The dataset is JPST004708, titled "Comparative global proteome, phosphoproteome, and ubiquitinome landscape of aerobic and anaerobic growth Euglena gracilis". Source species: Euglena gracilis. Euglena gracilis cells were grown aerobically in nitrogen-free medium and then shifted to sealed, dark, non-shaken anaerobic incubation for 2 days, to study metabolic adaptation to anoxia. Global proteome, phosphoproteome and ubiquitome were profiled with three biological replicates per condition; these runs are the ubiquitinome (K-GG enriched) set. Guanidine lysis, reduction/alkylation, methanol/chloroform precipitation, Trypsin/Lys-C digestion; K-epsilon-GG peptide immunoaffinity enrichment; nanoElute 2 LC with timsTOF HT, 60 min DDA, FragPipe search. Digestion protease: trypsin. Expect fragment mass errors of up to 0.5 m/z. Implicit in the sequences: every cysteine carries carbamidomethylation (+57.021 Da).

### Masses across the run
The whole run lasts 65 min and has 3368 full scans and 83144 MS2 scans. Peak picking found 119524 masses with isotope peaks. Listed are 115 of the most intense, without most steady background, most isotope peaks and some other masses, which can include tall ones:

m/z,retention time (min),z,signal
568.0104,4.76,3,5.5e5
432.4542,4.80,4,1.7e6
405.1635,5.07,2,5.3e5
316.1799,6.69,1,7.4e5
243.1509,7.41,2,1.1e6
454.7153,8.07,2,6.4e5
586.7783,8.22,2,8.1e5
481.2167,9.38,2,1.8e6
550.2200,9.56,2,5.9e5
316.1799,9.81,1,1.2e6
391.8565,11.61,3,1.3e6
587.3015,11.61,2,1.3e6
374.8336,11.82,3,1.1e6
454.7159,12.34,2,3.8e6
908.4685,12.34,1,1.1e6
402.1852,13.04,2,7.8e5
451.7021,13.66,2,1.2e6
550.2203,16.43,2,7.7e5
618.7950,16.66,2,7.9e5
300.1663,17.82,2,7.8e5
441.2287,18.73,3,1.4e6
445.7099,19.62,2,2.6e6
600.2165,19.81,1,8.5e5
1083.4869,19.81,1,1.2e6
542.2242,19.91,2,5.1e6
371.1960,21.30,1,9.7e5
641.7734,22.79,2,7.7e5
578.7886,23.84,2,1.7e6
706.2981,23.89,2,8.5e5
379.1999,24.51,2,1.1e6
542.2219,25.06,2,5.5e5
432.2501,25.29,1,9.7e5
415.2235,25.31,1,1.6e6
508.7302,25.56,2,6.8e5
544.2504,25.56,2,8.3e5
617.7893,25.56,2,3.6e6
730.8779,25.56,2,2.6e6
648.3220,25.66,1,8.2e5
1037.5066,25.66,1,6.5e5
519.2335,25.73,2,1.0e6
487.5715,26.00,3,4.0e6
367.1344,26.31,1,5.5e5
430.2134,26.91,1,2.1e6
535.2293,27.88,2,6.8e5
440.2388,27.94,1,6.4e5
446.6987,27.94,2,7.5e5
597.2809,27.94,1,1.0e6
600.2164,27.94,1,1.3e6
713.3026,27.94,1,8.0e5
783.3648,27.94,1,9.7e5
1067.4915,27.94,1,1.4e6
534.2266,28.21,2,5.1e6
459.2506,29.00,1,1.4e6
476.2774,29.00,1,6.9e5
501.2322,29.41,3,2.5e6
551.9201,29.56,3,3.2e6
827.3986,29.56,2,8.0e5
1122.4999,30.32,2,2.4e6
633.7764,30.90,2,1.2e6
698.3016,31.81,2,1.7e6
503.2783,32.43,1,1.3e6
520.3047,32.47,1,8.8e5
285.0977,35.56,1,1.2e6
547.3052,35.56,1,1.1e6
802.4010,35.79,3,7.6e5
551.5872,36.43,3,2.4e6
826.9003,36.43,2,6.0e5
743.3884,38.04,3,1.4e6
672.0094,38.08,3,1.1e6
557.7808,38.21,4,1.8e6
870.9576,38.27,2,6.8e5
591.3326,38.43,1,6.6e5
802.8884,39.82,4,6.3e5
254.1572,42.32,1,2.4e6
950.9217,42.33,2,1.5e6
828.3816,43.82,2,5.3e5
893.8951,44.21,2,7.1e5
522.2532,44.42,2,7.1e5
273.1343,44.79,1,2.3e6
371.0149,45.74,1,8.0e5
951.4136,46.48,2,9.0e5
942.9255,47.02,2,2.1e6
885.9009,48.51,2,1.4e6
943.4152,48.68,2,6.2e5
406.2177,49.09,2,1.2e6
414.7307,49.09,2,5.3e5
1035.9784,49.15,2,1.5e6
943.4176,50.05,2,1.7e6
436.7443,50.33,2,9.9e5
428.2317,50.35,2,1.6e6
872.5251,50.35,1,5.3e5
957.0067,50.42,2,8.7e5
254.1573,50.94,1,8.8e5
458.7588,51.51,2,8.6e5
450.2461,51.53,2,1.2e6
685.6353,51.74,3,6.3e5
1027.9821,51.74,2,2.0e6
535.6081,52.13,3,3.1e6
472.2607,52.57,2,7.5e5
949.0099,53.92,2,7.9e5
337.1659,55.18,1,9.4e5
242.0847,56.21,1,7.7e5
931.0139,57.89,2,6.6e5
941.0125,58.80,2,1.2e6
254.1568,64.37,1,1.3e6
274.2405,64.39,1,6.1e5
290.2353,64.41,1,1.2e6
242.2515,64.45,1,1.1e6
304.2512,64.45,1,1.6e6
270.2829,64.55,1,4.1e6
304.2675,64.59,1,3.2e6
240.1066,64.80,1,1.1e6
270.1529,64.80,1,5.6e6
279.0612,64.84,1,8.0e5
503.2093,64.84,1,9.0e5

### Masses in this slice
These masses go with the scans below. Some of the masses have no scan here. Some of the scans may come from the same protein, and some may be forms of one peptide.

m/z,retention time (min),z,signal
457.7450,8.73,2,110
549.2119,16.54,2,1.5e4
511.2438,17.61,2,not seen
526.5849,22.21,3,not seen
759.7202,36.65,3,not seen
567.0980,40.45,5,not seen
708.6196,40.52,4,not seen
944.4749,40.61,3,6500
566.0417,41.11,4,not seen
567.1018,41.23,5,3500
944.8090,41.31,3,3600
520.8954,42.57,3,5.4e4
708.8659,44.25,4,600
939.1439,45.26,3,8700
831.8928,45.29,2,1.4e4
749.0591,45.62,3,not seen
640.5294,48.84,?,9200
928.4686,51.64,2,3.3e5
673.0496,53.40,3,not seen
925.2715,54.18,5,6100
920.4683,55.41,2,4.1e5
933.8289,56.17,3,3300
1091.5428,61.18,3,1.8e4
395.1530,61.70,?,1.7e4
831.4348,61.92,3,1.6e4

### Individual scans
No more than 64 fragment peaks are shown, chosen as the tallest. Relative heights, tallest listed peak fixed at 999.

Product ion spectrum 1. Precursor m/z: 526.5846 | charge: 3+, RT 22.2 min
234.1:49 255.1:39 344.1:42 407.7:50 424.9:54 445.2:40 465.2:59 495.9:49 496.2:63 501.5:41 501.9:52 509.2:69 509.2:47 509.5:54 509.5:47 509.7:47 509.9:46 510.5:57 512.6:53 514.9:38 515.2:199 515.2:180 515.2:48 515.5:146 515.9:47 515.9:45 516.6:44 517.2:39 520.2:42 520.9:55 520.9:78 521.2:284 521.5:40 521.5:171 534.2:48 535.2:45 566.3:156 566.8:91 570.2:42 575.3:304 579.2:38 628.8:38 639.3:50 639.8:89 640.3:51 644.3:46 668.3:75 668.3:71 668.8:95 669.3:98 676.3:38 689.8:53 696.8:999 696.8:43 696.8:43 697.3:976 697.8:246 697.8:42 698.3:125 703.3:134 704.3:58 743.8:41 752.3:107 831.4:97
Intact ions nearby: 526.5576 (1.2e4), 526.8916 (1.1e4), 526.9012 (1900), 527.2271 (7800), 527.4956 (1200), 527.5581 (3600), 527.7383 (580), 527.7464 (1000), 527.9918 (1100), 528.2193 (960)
Best match: GQGGFNWQKGDLDR
Probability correct: 0.99
Not ruled out: none
Protein: Chloroplast light-harvesting complex I protein Lhca1 (A4QPI5, Euglena gracilis)
Assigned peaks:
566.3  y9++
575.3  y5+
639.8  y10++
668.8  y11++
696.8  y12++
703.3  y6+
704.3  y6+ isotope
752.3  y13-NH3++ or y13-H2O++
831.4  y7+

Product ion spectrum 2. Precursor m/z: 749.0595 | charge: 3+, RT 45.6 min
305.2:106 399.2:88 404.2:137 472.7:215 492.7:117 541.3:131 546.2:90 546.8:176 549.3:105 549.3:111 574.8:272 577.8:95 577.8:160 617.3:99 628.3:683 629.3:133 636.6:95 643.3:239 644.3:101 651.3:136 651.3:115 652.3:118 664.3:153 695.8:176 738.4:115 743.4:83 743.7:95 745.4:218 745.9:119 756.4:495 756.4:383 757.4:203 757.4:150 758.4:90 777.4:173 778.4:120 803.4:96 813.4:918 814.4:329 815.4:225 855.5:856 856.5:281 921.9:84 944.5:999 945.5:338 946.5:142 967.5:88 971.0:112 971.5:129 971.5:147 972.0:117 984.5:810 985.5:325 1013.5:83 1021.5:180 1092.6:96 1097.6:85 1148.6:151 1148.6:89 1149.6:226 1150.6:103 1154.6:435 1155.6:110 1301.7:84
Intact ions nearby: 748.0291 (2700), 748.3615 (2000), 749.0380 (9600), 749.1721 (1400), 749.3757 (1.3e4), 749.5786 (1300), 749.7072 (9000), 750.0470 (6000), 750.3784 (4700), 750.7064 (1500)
Best match: NGRLAMIGMFGLEVQSHVTGK
Probability correct: 0.99
Not ruled out: none
Protein: Chloroplast light-harvesting complex I protein Lhca1 (A4QPI5, Euglena gracilis)
Assigned peaks:
305.2  y3+
404.2  y4+
492.7  y9++
541.3  y5+
546.8  b10++
549.3  y10++
574.8  b11++
577.8  y11++
628.3  y6+
629.3  y6+ isotope
643.3  b6+
644.3  b6+ isotope
651.3  y12++
695.8  b13++
738.4  b7-H2O+ or y7-H2O+
743.4  p-H2O+++
745.4  y14++ or b14++
756.4  y7+ or b7+
813.4  b8+
814.4  b8+ isotope
855.5  y8+
856.5  y8+ isotope
921.9  b17++
944.5  b9+
945.5  b9+ isotope
967.5  y9-NH3+
971.5  b18++
984.5  y9+
985.5  y9+ isotope
1021.5  b19++
1097.6  y10+
1148.6  b11+
1154.6  y11+
1155.6  y11+ isotope
1301.7  y12+

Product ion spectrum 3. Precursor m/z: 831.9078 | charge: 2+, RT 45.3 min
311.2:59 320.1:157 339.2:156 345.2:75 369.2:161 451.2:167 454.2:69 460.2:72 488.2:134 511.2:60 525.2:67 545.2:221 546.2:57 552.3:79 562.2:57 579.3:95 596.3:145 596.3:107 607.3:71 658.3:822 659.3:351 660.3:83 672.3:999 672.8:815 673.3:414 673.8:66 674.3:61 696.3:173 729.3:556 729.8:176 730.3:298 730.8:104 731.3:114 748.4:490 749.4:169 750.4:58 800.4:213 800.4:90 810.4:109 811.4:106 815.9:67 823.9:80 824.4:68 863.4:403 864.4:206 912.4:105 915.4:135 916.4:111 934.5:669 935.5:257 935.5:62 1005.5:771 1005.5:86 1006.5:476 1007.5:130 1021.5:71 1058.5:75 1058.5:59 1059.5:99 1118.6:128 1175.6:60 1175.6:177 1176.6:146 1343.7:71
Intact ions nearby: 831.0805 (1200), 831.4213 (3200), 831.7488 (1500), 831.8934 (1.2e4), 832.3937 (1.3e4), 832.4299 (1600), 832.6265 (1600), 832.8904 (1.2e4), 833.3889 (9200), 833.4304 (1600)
Best match: GFDPAGLAADPVTFER
Probability correct: 0.99
Not ruled out: none
Protein: Chloroplast light-harvesting complex I protein Lhca1 (A4QPI5, Euglena gracilis)
Assigned peaks:
320.1  b3+
451.2  y3+
460.2  a5+
488.2  b5+
545.2  b6+
546.2  b6+ isotope
552.3  y4+
579.3  y11-H2O++
658.3  b7+
659.3  b7+ isotope
672.3  y13++
729.3  b8+
729.8  y14++
748.4  y6+
749.4  y6+ isotope
800.4  b9+
863.4  y7+
864.4  y7+ isotope
915.4  b10+
934.5  y8+
935.5  y8+ isotope
1005.5  y9+
1118.6  y10+
1175.6  y11+
1176.6  y11+ isotope
1343.7  y13+

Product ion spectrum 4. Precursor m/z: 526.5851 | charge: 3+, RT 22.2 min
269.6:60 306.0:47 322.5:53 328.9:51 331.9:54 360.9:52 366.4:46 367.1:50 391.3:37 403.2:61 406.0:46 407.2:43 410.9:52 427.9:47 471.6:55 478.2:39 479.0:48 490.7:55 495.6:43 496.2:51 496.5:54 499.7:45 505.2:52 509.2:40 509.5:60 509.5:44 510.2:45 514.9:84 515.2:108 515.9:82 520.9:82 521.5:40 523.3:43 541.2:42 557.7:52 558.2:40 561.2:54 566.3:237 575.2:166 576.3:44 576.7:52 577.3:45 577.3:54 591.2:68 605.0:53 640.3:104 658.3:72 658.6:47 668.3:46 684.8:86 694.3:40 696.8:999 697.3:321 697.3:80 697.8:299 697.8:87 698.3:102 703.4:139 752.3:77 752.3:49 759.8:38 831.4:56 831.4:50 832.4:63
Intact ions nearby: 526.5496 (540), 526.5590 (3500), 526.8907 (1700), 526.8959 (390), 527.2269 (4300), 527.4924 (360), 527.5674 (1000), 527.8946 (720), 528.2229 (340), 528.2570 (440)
Same precursor as scan 1 and at about the same time. The peaks in common include that scan's y5+, y6+, y7+, y9++, y10++ and y12++.
Best match: GQGGFNWQKGDLDR
Probability correct: 0.99
Not ruled out: none
Protein: Chloroplast light-harvesting complex I protein Lhca1 (A4QPI5, Euglena gracilis)
Assigned peaks:
403.2  y3+
520.9  p-H2O+++
561.2  b6+
566.3  y9++
575.2  y5+
576.3  y5+ isotope
640.3  y10++
696.8  y12++
703.4  y6+
831.4  y7+

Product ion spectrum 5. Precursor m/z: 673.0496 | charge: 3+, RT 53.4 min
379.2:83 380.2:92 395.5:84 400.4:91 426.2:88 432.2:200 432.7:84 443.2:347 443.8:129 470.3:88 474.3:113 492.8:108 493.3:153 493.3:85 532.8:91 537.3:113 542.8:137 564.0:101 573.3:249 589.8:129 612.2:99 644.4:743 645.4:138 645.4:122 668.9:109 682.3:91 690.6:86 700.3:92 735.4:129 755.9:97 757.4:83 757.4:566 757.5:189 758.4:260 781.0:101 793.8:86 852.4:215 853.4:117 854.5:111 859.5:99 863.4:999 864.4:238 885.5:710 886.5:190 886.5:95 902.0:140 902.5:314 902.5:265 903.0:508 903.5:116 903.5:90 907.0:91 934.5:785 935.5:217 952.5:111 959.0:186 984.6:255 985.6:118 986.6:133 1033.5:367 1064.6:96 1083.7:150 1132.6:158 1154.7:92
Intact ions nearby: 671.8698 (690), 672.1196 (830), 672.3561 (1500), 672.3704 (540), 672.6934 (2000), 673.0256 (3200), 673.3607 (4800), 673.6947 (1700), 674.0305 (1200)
Best match: RFAVVALQVVAPLEYWR
Probability correct: 0.99
Not ruled out: none
Protein: Chloroplast light-harvesting complex I protein Lhca1 (A4QPI5, Euglena gracilis)
Assigned peaks:
379.2  b7++
443.2  b8++
474.3  b4+
493.3  b9++
542.8  b10++
573.3  b5+
644.4  b6+
645.4  b6+ isotope
757.4  b7+
863.4  y6+
864.4  y6+ isotope
885.5  b8+
886.5  b8+ isotope
934.5  y7+
935.5  y7+ isotope
984.6  b9+
985.6  b9+ isotope
1033.5  y8+
1083.7  b10+
1132.6  y9+
1154.7  b11+

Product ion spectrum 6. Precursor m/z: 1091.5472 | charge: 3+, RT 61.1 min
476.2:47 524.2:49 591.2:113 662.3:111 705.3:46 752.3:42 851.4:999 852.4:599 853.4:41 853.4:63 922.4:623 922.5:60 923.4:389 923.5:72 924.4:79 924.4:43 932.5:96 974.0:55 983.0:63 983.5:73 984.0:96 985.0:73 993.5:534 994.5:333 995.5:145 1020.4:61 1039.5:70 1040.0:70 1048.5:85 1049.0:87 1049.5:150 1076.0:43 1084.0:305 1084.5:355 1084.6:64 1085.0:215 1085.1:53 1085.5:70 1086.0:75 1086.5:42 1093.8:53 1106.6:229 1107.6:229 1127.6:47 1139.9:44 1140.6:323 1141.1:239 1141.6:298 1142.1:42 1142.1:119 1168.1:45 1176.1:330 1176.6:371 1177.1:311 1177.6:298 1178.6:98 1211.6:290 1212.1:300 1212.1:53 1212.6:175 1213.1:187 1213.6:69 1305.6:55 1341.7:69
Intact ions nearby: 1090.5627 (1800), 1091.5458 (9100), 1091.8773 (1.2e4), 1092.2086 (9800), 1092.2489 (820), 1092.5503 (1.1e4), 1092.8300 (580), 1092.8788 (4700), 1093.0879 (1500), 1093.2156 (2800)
Best match: GAWFEAGDSVDGLKLGFITMAIAAPTEYWR
Probability correct: 0.90
Not ruled out: none
Protein: Chloroplast light-harvesting complex I protein Lhca1 (A4QPI5, Euglena gracilis)
Assigned peaks:
524.2  y3+
591.2  b5+
662.3  b6+
705.3  y12++
851.4  y6+
852.4  y6+ isotope
922.4  y7+
932.5  b18++
974.0  b19-H2O++
983.0  b19++
993.5  y8+
994.5  y8+ isotope
1020.4  b10+
1039.5  b20-H2O++
1048.5  b20++
1084.5  b21++
1106.6  y9+
1140.6  b22++
1176.1  b23++
1177.6  y10+
1178.6  y10+ isotope
1212.1  b24++
1305.6  b13+
1341.7  y25++

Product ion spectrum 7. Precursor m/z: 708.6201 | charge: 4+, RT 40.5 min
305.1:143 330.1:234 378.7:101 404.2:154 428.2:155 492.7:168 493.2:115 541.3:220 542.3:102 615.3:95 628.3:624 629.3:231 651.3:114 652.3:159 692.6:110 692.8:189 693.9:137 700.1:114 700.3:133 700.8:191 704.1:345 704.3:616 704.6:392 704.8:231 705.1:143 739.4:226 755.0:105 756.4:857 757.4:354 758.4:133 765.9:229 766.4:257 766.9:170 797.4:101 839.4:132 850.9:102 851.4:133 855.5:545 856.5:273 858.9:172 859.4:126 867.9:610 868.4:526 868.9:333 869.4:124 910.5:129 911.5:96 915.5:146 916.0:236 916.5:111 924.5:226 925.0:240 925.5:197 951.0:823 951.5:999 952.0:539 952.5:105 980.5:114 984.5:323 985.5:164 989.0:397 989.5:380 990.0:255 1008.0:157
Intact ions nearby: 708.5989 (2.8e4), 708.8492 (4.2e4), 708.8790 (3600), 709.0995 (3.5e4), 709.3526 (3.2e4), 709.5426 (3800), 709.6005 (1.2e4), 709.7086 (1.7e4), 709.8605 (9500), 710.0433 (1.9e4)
Against scan 2, this peptide measures about 586.29 Da heavier. The peaks in common include scan 2's y3+, y4+, y5+, y6+, y8+, y9+, y9++ and y12++. Moved by the same mass, divided by the ion's charge: scan 2's b10++ to 839.4 (b15++ here), b11++ to 867.9 (b16++ here), b13++ to 989.0 (b18++ here).
Best match: EAEIKNGRLAM(ox)IGMFGLEVQSHVTGK
Probability correct: 0.95
Not ruled out: none
Protein: Chloroplast light-harvesting complex I protein Lhca1 (A4QPI5, Euglena gracilis)
Assigned peaks:
305.1  y3+
330.1  b3+
378.7  y7++
404.2  y4+
428.2  y8++
492.7  y9++
541.3  y5+
542.3  y5+ isotope
615.3  b11++
628.3  y6+
629.3  y6+ isotope
651.3  y12++
700.8  b13++
704.3  p-H2O++++
739.4  y7-NH3+
756.4  y7+
757.4  y7+ isotope
766.4  b14++
839.4  b15++
855.5  y8+
856.5  y8+ isotope
867.9  b16++
925.0  b17++
984.5  y9+
985.5  y9+ isotope
989.0  b18++

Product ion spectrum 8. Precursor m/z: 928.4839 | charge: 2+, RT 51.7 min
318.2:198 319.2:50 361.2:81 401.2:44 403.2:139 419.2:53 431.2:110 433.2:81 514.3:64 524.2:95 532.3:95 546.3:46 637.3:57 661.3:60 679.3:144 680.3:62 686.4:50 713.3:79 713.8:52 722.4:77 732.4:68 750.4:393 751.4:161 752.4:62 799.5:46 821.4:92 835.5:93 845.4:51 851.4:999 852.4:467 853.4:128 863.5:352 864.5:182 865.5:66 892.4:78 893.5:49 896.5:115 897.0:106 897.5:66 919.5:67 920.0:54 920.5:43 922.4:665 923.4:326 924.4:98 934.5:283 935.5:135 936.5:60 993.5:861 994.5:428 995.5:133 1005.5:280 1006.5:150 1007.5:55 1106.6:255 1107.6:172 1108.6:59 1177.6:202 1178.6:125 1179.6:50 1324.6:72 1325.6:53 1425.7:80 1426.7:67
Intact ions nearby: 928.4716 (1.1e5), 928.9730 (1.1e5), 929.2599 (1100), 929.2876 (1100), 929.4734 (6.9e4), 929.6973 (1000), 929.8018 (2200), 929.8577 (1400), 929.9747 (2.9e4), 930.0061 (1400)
Compared with scan 6, this peptide measures about 1416.67 Da lighter. Shared peaks include that scan's y3+, y6+, y7+, y8+, y9+ and y10+.
Best match: LGFITM(ox)AIAAPTEYWR
Probability correct: 0.99
Not ruled out: none
Protein: Chloroplast light-harvesting complex I protein Lhca1 (A4QPI5, Euglena gracilis)
Assigned peaks:
318.2  b3+
361.2  y2+
403.2  a4+
431.2  b4+
514.3  b5-H2O+
524.2  y3+
532.3  b5+
661.3  b6-H2O+
679.3  b6+
680.3  b6+ isotope
713.3  y12++
722.4  a7+
732.4  b7-H2O+
750.4  b7+
751.4  b7+ isotope
835.5  a8+
845.4  b8-H2O+
851.4  y6+
852.4  y6+ isotope
863.5  b8+
864.5  b8+ isotope
919.5  p-H2O++
922.4  y7+
923.4  y7+ isotope
934.5  b9+
935.5  b9+ isotope
993.5  y8+
994.5  y8+ isotope
1005.5  b10+
1006.5  b10+ isotope
1106.6  y9+
1107.6  y9+ isotope
1177.6  y10+
1178.6  y10+ isotope
1324.6  y11+
1325.6  y11+ isotope
1425.7  y12+
1426.7  y12+ isotope

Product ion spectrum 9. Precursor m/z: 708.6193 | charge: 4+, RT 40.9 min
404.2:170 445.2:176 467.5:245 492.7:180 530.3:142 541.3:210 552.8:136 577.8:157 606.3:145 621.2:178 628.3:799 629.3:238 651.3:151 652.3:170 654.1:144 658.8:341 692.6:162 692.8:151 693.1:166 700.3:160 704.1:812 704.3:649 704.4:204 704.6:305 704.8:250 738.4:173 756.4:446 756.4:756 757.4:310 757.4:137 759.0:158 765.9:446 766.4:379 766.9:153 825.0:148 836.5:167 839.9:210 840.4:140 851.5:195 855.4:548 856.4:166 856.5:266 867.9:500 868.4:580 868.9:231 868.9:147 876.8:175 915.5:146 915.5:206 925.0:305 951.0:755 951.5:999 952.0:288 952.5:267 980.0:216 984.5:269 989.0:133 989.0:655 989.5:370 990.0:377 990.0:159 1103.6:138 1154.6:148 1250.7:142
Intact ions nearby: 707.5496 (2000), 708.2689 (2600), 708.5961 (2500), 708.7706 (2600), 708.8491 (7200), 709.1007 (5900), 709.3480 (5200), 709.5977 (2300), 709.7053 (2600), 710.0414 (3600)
The same precursor as scan 7 and at about the same time. Recurring here: that scan's y4+, y5+, y6+, y7+, y8+, y9+, y9++ and y12++.
Best match: EAEIKNGRLAM(ox)IGMFGLEVQSHVTGK
Probability correct: 0.80
Not ruled out: EAEIKNGRLAMIGM(ox)FGLEVQSHVTGK (0.10)
Protein: Chloroplast light-harvesting complex I protein Lhca1 (A4QPI5, Euglena gracilis)
Assigned peaks, taking the likeliest candidate:
404.2  y4+
492.7  y9++
541.3  y5+
577.8  y11++
628.3  y6+
629.3  y6+ isotope
651.3  y12++
700.3  b13++
704.1  p-H2O++++
738.4  y7-H2O+
756.4  y7+
757.4  y7+ isotope
765.9  b14++
839.9  b15++
855.4  y8+
856.4  y8+ isotope
868.4  b16++
915.5  b17-H2O++
925.0  b17++
980.0  b18-H2O++
984.5  y9+
989.0  b18++
1154.6  y11+

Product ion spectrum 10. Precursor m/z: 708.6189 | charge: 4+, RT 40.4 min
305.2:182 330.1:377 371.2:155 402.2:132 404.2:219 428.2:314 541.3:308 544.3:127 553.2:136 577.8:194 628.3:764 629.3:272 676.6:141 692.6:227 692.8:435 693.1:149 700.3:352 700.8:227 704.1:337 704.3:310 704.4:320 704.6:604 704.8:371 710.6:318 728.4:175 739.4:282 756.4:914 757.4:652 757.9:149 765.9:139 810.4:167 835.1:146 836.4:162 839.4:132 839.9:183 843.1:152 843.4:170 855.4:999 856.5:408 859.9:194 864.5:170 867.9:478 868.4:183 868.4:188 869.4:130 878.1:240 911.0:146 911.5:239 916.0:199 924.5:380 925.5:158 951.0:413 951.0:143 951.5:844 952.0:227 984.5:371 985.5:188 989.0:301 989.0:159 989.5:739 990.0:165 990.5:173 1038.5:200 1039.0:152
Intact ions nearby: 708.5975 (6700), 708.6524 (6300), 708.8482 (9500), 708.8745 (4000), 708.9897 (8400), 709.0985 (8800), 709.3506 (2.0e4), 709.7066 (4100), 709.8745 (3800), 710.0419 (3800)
The same precursor as scan 7 and at about the same time. Recurring here: scan 7's y3+, y4+, y5+, y6+, y7+, y8+, y8++ and y9+.
Best match: EAEIKNGRLAM(ox)IGMFGLEVQSHVTGK
Probability correct: 0.85
Not ruled out: EAEIKNGRLAMIGM(ox)FGLEVQSHVTGK (0.15)
Protein: Chloroplast light-harvesting complex I protein Lhca1 (A4QPI5, Euglena gracilis)
Assigned peaks, taking the likeliest candidate:
305.2  y3+
330.1  b3+
404.2  y4+
428.2  y8++
541.3  y5+
553.2  b5-H2O+
577.8  y11++
628.3  y6+
629.3  y6+ isotope
692.8  b19+++
700.3  b13++
704.1  p-H2O++++
739.4  y7-NH3+
756.4  y7+
765.9  b14++
835.1  y23+++
839.9  b15++
855.4  y8+
856.5  y8+ isotope
867.9  b16++
878.1  y24+++
911.0  y17++
924.5  b17++
984.5  y9+
985.5  y9+ isotope
989.5  b18++
1038.5  b19++

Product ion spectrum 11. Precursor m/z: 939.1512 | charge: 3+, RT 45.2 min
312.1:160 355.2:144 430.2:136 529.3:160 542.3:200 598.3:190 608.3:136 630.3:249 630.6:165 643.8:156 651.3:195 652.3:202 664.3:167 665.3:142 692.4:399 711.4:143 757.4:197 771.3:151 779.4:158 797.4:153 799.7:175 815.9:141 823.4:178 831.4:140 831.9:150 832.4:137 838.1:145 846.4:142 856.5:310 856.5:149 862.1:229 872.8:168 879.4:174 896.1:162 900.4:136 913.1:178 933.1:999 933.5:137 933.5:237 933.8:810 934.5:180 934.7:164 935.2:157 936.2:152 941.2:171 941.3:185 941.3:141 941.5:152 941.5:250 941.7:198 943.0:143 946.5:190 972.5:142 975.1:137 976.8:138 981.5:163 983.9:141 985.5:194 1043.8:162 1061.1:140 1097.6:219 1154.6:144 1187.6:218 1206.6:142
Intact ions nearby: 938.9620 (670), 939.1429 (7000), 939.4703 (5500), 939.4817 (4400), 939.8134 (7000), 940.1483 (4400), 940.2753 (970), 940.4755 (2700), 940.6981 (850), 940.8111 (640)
Compared with scan 2, this peptide measures about 570.28 Da heavier. Shared peaks include scan 2's y10+ and y11+. Shifted by that mass, divided by the ion's charge: that scan's b10++ to 831.4 (b15++ here).
Best match: EAEIKNGRLAMIGMFGLEVQSHVTGK
Probability correct: 0.90
Not ruled out: none
Protein: Chloroplast light-harvesting complex I protein Lhca1 (A4QPI5, Euglena gracilis)
Assigned peaks:
312.1  b3-H2O+
692.4  b13++ or y19+++
831.4  b15++
933.1  p-H2O+++
1097.6  y10+
1154.6  y11+
1206.6  b22++

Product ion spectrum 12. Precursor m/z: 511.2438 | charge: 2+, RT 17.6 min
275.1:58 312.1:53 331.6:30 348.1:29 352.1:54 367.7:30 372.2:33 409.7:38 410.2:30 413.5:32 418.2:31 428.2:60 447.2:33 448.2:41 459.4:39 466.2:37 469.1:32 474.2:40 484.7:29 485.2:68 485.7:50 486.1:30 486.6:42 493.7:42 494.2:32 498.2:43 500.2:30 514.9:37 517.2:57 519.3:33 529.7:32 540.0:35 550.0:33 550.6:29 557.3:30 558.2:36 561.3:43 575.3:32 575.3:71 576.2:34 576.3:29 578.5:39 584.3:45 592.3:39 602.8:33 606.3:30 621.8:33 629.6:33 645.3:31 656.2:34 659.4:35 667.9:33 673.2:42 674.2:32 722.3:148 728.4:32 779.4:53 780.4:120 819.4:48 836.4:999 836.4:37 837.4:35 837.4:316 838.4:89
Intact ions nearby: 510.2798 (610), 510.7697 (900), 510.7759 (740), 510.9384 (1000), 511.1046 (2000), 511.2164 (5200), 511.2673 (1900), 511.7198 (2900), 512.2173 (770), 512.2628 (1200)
Best match: GQGGFNWQK
Probability correct: 0.90
Not ruled out: none
Protein: Chloroplast light-harvesting complex I protein Lhca1 (A4QPI5, Euglena gracilis)
Assigned peaks:
275.1  y2+
447.2  b5+
558.2  y4-NH3+
561.3  b6+
575.3  y4+
576.2  y4+ isotope
722.3  y5+
779.4  y6+
819.4  y7-NH3+
836.4  y7+

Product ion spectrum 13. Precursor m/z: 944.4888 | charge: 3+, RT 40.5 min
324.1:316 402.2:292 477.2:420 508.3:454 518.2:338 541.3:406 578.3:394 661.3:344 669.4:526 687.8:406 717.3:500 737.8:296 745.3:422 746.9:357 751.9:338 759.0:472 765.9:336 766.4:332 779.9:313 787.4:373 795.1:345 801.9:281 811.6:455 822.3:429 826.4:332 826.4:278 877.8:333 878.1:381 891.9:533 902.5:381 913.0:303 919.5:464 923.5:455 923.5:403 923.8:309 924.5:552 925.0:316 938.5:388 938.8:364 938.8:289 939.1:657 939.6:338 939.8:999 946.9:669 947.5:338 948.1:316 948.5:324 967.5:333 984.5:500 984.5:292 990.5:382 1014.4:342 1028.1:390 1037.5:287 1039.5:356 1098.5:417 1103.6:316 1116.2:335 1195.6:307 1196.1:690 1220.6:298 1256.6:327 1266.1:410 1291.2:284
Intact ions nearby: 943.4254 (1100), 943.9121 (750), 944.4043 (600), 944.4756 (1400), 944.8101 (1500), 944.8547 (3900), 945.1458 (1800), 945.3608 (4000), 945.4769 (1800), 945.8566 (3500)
The same neutral mass as scan 10, in a different charge state and at about the same time. Shared peaks include scan 10's b14++, b17++, y5+ and y9+.
Best match: EAEIKNGRLAM(ox)IGMFGLEVQSHVTGK
Probability correct: 0.85
Not ruled out: EAEIKNGRLAMIGM(ox)FGLEVQSHVTGK (0.05)
Protein: Chloroplast light-harvesting complex I protein Lhca1 (A4QPI5, Euglena gracilis)
Assigned peaks, taking the likeliest candidate:
541.3  y5+
717.3  y13++
745.3  y14++
765.9  b14++
801.9  y15++
924.5  b17++
938.8  p-H2O+++
967.5  y18++
984.5  y9+
1195.6  y22++

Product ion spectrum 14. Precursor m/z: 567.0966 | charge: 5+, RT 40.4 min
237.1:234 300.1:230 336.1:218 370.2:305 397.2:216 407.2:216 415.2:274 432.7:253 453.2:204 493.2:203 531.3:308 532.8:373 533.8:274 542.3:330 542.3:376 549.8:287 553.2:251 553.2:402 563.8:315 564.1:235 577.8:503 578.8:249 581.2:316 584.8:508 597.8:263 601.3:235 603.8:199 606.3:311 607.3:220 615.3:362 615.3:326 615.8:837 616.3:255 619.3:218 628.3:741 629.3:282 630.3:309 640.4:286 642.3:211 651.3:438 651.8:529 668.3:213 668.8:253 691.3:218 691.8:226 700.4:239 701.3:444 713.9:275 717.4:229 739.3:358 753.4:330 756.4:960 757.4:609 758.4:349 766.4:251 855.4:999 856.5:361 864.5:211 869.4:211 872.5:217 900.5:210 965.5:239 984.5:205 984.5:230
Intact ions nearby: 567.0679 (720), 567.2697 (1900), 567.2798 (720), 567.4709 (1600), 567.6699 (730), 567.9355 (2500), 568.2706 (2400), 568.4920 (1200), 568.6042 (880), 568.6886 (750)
The same neutral mass as scan 10, at another charge and at about the same time. The peaks in common include that scan's b13++, y6+, y7+, y8+ and y9+.
Best match: EAEIKNGRLAM(ox)IGMFGLEVQSHVTGK
Probability correct: 0.55
Not ruled out: EAEIKNGRLAMIGM(ox)FGLEVQSHVTGK (0.35)
Protein: Chloroplast light-harvesting complex I protein Lhca1 (A4QPI5, Euglena gracilis)
Assigned peaks, taking the likeliest candidate:
553.2  b5-H2O+
563.8  p-H2O^5
615.3  b11++
628.3  y6+
629.3  y6+ isotope
668.3  b6-NH3+
700.4  b13++
717.4  y13++
756.4  y7+
757.4  y7+ isotope
766.4  b14++
855.4  y8+
856.5  y8+ isotope
984.5  y9+

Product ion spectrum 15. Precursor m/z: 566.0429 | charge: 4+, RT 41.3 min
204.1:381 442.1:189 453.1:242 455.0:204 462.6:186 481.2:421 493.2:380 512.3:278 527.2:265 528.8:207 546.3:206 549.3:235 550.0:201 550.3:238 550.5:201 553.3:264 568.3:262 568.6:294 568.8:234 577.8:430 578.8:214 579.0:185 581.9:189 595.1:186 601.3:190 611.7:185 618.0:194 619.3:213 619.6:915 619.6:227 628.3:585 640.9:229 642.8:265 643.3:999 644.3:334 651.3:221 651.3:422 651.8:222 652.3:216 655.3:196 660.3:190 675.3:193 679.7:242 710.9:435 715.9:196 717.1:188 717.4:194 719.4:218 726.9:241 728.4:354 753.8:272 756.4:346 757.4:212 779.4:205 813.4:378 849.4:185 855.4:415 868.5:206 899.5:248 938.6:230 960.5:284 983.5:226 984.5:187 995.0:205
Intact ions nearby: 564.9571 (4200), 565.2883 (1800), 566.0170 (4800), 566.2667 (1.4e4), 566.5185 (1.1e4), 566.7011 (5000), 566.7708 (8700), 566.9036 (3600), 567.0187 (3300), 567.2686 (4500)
Against scan 2, the neutral mass is about 15.99 Da heavier. Recurring here: that scan's b6+, b8+, y6+, y8+, y9+, y10++, y11++ and y12++. Moved by the same mass: that scan's b9+ to 960.5.
Best match: NGRLAMIGM(ox)FGLEVQSHVTGK
Probability correct: 0.95
Not ruled out: none
Protein: Chloroplast light-harvesting complex I protein Lhca1 (A4QPI5, Euglena gracilis)
Assigned peaks:
204.1  y2+
481.2  b9++
512.3  b5+
549.3  y10++
577.8  y11++
628.3  y6+
643.3  b6+
644.3  b6+ isotope
651.3  y12++
728.4  a7+
753.8  y14++ or b14++
756.4  y7+ or b7+
813.4  b8+
855.4  y8+
960.5  b9+
984.5  y9+

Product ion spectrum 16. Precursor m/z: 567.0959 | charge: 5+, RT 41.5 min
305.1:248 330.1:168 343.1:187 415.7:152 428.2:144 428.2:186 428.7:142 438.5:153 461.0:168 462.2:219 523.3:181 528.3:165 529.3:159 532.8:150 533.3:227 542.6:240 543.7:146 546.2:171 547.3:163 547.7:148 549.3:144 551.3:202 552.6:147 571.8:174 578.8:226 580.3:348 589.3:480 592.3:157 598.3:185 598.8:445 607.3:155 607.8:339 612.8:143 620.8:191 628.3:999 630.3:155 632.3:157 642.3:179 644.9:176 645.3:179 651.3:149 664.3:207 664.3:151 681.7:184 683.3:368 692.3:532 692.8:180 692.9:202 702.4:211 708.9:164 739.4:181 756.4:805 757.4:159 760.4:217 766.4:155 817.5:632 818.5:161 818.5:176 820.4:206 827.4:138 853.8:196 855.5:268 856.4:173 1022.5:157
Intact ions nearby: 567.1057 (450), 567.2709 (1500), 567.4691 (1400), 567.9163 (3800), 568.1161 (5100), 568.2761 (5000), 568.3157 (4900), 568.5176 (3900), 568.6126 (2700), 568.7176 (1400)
Same neutral mass as scan 10, in a different charge state. A modification may sit on another residue here, which would move the fragments between the two sites. Shared peaks include scan 10's b3+, y3+, y6+, y7+ and y8+.
Best match: EAEIKNGRLAMIGM(ox)FGLEVQSHVTGK
Probability correct: 0.95
Not ruled out: none
Protein: Chloroplast light-harvesting complex I protein Lhca1 (A4QPI5, Euglena gracilis)
Assigned peaks:
305.1  y3+
330.1  b3+
343.1  b6++
523.3  y5-H2O+
607.8  y17+++ or b11++
628.3  y6+
683.3  b13-H2O++
692.3  b13++
739.4  y7-NH3+
756.4  y7+
757.4  y7+ isotope
855.5  y8+
856.4  y8+ isotope

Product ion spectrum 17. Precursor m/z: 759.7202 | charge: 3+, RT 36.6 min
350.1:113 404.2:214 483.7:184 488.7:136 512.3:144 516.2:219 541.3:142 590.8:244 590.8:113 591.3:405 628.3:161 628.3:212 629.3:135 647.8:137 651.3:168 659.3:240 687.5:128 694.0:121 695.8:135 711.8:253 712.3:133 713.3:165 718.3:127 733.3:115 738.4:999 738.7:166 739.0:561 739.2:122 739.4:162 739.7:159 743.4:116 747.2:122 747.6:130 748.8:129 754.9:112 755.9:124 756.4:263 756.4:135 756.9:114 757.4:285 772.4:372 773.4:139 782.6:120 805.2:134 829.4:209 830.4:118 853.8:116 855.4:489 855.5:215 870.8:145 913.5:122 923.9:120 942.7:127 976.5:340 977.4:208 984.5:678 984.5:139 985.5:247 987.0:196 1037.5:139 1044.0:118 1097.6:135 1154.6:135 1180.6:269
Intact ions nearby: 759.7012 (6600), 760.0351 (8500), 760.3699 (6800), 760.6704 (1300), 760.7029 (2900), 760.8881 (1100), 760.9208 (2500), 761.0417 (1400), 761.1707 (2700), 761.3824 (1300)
Compared with scan 15, this peptide measures about 16.00 Da heavier. Recurring here: scan 15's b5+, y6+, y8+, y9+ and y12++. Moved by the same mass: scan 15's b6+ to 659.3, b8+ to 829.4, b9+ to 976.5.
Best match: NGRLAM(ox)IGM(ox)FGLEVQSHVTGK
Probability correct: 0.99
Not ruled out: none
Protein: Chloroplast light-harvesting complex I protein Lhca1 (A4QPI5, Euglena gracilis)
Assigned peaks:
404.2  y4+
488.7  b9++
512.3  b5+
541.3  y5+
591.3  b11++
628.3  y6+
647.8  b12++
651.3  y12++
659.3  b6+
711.8  b13++
738.4  y7-H2O+
756.4  y7+
772.4  b7+
773.4  b7+ isotope
829.4  b8+
830.4  b8+ isotope
855.4  y8+
976.5  b9+
977.4  b9+ isotope
984.5  y9+
987.0  b18++
1037.5  b19++
1097.6  y10+
1154.6  y11+
1180.6  b11+

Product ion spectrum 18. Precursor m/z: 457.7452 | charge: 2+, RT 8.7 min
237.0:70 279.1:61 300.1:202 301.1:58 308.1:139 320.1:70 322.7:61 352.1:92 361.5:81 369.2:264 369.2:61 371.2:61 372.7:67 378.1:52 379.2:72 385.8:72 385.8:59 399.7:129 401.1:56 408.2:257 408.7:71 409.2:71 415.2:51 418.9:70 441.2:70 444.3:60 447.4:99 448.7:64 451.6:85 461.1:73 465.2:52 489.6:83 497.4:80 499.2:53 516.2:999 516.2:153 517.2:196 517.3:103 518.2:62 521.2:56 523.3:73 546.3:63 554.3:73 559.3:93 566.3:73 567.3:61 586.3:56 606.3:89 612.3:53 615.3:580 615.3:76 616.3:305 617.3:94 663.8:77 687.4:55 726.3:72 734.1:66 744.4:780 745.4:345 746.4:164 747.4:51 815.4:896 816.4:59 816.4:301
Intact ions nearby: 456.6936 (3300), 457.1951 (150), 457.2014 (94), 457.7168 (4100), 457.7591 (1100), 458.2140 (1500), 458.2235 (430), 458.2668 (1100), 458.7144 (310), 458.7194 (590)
Best match: VAEVFHGR
Probability correct: 0.99
Not ruled out: none
Protein: Chloroplast light-harvesting complex I protein Lhca1 (A4QPI5, Euglena gracilis)
Assigned peaks:
300.1  b3+
308.1  y5++
352.1  y3-NH3+
369.2  y3+
408.2  y7++
499.2  y4-NH3+
516.2  y4+
546.3  b5+
615.3  y5+
726.3  y6-H2O+
744.4  y6+
745.4  y6+ isotope
815.4  y7+
816.4  y7+ isotope

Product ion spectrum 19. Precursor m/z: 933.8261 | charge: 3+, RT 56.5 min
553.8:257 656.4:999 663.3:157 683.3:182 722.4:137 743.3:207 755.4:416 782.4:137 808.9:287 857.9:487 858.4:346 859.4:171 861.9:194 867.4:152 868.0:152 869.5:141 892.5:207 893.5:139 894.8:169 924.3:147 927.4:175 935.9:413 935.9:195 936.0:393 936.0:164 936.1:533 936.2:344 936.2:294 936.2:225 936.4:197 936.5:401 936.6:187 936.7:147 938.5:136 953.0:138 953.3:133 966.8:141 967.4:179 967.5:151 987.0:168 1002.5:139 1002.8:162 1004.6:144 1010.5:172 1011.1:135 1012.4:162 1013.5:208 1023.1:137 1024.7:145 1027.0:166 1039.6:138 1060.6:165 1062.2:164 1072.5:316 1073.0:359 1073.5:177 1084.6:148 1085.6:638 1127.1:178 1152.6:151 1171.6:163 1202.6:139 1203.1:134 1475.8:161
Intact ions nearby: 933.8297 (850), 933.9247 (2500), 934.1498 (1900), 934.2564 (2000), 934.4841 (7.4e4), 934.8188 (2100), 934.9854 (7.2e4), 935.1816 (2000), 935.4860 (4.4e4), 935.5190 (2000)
Best match: VAEVFHGRLAMLCMVGCIVPELLGK
Probability correct: 0.90
Not ruled out: none
Protein: Chloroplast light-harvesting complex I protein Lhca1 (A4QPI5, Euglena gracilis)
Assigned peaks:
656.4  y6+
663.3  b12++
683.3  b6+
722.4  b7-H2O+
743.3  b13++
755.4  y7+
857.9  b15++
966.8  b17++
1010.5  y9-H2O+
1023.1  b18++
1073.0  b19++
1085.6  y10+
1475.8  y13+

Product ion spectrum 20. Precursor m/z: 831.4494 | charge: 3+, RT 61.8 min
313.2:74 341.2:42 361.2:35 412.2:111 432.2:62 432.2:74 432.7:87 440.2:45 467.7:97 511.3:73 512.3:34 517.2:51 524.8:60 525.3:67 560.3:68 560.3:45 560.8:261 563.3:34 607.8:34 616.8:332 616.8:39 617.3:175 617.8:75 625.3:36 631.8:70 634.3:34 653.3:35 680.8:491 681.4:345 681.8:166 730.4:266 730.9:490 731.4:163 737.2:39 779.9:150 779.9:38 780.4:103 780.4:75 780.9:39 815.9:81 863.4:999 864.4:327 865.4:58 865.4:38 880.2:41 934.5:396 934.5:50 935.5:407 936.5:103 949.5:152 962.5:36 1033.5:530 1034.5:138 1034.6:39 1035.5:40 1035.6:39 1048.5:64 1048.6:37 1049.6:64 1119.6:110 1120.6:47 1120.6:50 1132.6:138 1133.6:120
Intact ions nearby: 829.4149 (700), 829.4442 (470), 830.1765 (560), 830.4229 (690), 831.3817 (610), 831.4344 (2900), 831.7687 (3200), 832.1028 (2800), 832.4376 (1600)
Compared with scan 5, this peptide measures about 475.20 Da heavier. Recurring here: scan 5's y6+, y7+, y8+ and y9+. Shifted by that mass, divided by the ion's charge: that scan's b4+ to 949.5 (b8+ here), b5+ to 1048.5 (b9+ here), b6+ to 1119.6 (b10+ here), b7++ to 616.8 (b11++ here), b8++ to 680.8 (b12++ here).
Best match: VDFNRFAVVALQVVAPLEYWR
Probability correct: 0.99
Not ruled out: none
Protein: Chloroplast light-harvesting complex I protein Lhca1 (A4QPI5, Euglena gracilis)
Assigned peaks:
361.2  y2+
432.7  y6++
467.7  y7++
517.2  y8++
524.8  b9++
560.8  b10++
616.8  b11++
653.3  y4+
680.8  b12++
730.9  b13++
779.9  b14++
815.9  b15++
863.4  y6+
864.4  y6+ isotope
934.5  y7+
949.5  b8+
1033.5  y8+
1034.5  y8+ isotope
1048.5  b9+
1119.6  b10+
1120.6  b10+ isotope
1132.6  y9+
1133.6  y9+ isotope

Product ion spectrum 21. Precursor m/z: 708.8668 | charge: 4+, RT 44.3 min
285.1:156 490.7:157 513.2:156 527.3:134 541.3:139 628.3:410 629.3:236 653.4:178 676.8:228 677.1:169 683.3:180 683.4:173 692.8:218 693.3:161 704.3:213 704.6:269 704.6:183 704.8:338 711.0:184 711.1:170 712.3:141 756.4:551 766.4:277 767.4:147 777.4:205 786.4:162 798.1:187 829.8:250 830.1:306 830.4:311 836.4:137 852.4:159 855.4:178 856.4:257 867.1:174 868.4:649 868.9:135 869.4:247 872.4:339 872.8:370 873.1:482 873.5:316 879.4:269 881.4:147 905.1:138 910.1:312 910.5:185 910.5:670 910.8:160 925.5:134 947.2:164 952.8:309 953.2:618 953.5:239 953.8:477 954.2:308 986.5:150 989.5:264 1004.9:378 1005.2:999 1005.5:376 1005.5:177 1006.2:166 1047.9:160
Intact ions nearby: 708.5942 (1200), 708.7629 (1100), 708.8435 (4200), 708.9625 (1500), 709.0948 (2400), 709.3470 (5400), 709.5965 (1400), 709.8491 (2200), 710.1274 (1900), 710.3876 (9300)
Compared with scan 7, the neutral mass is about 0.99 Da heavier. The peaks in common include that scan's b14++, b16++, b17++, b18++, y5+, y6+, y7+ and y8+.
Best match: EAEIKN(deam)GRLAMIGM(ox)FGLEVQSHVTGK
Probability correct: 0.55
Not ruled out: EAEIKN(deam)GRLAM(ox)IGMFGLEVQSHVTGK (0.20)
Protein: Chloroplast light-harvesting complex I protein Lhca1 (A4QPI5, Euglena gracilis), if the peptide is right
Assigned peaks, taking the likeliest candidate:
541.3  y5+
628.3  y6+
692.8  b13++
704.6  p-H2O++++
756.4  y7+
766.4  b14++
855.4  y8+
868.4  b16++
881.4  b8-H2O+
925.5  b17++
989.5  b18++

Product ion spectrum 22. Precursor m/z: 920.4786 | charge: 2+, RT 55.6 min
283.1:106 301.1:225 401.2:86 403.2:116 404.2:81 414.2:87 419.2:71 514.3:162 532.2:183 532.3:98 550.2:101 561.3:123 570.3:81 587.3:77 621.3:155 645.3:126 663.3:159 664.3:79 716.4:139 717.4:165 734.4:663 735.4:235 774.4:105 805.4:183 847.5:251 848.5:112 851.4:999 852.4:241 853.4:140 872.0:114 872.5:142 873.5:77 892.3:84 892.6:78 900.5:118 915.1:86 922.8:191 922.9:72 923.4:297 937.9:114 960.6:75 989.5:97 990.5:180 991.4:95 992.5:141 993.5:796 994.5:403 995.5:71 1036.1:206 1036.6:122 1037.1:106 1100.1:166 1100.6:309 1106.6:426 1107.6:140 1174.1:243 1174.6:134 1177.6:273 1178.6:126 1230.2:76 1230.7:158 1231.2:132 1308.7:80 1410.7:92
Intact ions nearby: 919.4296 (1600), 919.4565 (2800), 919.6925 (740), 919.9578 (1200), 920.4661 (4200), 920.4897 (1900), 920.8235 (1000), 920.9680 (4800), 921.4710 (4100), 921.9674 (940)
Against scan 8, the neutral mass is about 16.01 Da lighter. The peaks in common include scan 8's b5+, y6+, y8+, y9+ and y10+. Shifted by that mass: that scan's b6+ to 663.3, b7+ to 734.4, b8+ to 847.5, b10+ to 989.5, y11+ to 1308.7.
Best match: LGFITMAIAAPTEYWR
Probability correct: 0.90
Not ruled out: none
Protein: Chloroplast light-harvesting complex I protein Lhca1 (A4QPI5, Euglena gracilis)
Assigned peaks:
403.2  a4+
514.3  b5-H2O+
532.2  b5+
645.3  b6-H2O+
663.3  b6+
664.3  b6+ isotope
716.4  b7-H2O+
734.4  b7+
735.4  b7+ isotope
847.5  b8+
848.5  b8+ isotope
851.4  y6+
852.4  y6+ isotope
900.5  b9-H2O+
989.5  b10+
993.5  y8+
994.5  y8+ isotope
1106.6  y9+
1107.6  y9+ isotope
1177.6  y10+
1178.6  y10+ isotope
1308.7  y11+

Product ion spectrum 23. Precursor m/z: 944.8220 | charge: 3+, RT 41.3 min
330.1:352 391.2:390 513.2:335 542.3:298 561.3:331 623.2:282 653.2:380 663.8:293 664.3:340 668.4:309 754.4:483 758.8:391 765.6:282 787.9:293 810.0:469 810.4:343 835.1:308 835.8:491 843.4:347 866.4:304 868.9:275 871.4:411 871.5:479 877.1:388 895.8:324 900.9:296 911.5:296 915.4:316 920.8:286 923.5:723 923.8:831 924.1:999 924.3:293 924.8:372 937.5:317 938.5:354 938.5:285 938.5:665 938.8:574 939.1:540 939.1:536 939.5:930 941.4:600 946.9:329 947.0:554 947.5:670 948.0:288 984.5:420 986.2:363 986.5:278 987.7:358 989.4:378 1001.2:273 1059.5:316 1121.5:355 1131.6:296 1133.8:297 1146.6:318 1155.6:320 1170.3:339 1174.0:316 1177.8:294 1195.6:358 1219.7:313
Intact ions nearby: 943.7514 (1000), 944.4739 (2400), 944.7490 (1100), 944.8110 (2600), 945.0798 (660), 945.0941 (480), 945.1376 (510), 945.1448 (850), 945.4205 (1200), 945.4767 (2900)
Against scan 7, the neutral mass is about 0.99 Da heavier. The peaks in common include scan 7's b3+, b18++ and y9+.
Best match: EAEIKN(deam)GRLAMIGM(ox)FGLEVQSHVTGK
Probability correct: 0.60
Not ruled out: EAEIKNGRLAMIGM(ox)FGLEVQ(deam)SHVTGK (0.05)
Protein: Chloroplast light-harvesting complex I protein Lhca1 (A4QPI5, Euglena gracilis), if the peptide is right
Assigned peaks, taking the likeliest candidate:
330.1  b3+
542.3  b10++
664.3  b12++
810.0  y15++
939.1  p-H2O+++
984.5  y9+
989.4  b18++
1131.6  y21++
1146.6  b21++
1195.6  y22++

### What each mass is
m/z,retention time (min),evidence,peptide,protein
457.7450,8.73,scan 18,VAEVFHGR,Chloroplast light-harvesting complex I protein Lhca1 (A4QPI5)
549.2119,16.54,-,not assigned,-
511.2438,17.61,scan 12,GQGGFNWQK,Chloroplast light-harvesting complex I protein Lhca1 (A4QPI5)
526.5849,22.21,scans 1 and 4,GQGGFNWQKGDLDR,Chloroplast light-harvesting complex I protein Lhca1 (A4QPI5)
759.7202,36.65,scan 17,NGRLAM(ox)IGM(ox)FGLEVQSHVTGK,Chloroplast light-harvesting complex I protein Lhca1 (A4QPI5)
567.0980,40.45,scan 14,EAEIKNGRLAM(ox)IGMFGLEVQSHVTGK (site uncertain),Chloroplast light-harvesting complex I protein Lhca1 (A4QPI5)
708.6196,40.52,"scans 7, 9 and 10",EAEIKNGRLAM(ox)IGMFGLEVQSHVTGK,Chloroplast light-harvesting complex I protein Lhca1 (A4QPI5)
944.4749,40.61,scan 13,EAEIKNGRLAM(ox)IGMFGLEVQSHVTGK (site uncertain),Chloroplast light-harvesting complex I protein Lhca1 (A4QPI5)
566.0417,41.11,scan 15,NGRLAMIGM(ox)FGLEVQSHVTGK,Chloroplast light-harvesting complex I protein Lhca1 (A4QPI5)
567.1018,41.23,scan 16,EAEIKNGRLAMIGM(ox)FGLEVQSHVTGK,Chloroplast light-harvesting complex I protein Lhca1 (A4QPI5)
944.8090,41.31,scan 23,EAEIKN(deam)GRLAMIGM(ox)FGLEVQSHVTGK (uncertain),"Chloroplast light-harvesting complex I protein Lhca1 (A4QPI5), if the peptide is right"
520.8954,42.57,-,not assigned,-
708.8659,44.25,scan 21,EAEIKN(deam)GRLAMIGM(ox)FGLEVQSHVTGK (uncertain),"Chloroplast light-harvesting complex I protein Lhca1 (A4QPI5), if the peptide is right"
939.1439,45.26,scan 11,EAEIKNGRLAMIGMFGLEVQSHVTGK,Chloroplast light-harvesting complex I protein Lhca1 (A4QPI5)
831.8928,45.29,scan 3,GFDPAGLAADPVTFER,Chloroplast light-harvesting complex I protein Lhca1 (A4QPI5)
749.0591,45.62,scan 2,NGRLAMIGMFGLEVQSHVTGK,Chloroplast light-harvesting complex I protein Lhca1 (A4QPI5)
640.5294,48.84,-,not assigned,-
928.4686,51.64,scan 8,LGFITM(ox)AIAAPTEYWR,Chloroplast light-harvesting complex I protein Lhca1 (A4QPI5)
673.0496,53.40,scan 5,RFAVVALQVVAPLEYWR,Chloroplast light-harvesting complex I protein Lhca1 (A4QPI5)
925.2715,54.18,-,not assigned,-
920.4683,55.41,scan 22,LGFITMAIAAPTEYWR,Chloroplast light-harvesting complex I protein Lhca1 (A4QPI5)
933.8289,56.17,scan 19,VAEVFHGRLAMLCMVGCIVPELLGK,Chloroplast light-harvesting complex I protein Lhca1 (A4QPI5)
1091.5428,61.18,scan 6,GAWFEAGDSVDGLKLGFITMAIAAPTEYWR,Chloroplast light-harvesting complex I protein Lhca1 (A4QPI5)
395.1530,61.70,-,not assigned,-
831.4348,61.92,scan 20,VDFNRFAVVALQVVAPLEYWR,Chloroplast light-harvesting complex I protein Lhca1 (A4QPI5)

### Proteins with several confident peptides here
- Scans 1, 2, 3, 4, 5, 6, 7, 8, 9, 10, 11, 12, 13, 14, 15, 16, 17, 18, 19, 20 and 22: 11 peptides of Chloroplast light-harvesting complex I protein Lhca1 (A4QPI5, Euglena gracilis). These scans cover residues 574-642, 740-755, 792-812 and 844-869 of its 1081 residues. Scans 21 and 23 may belong here too.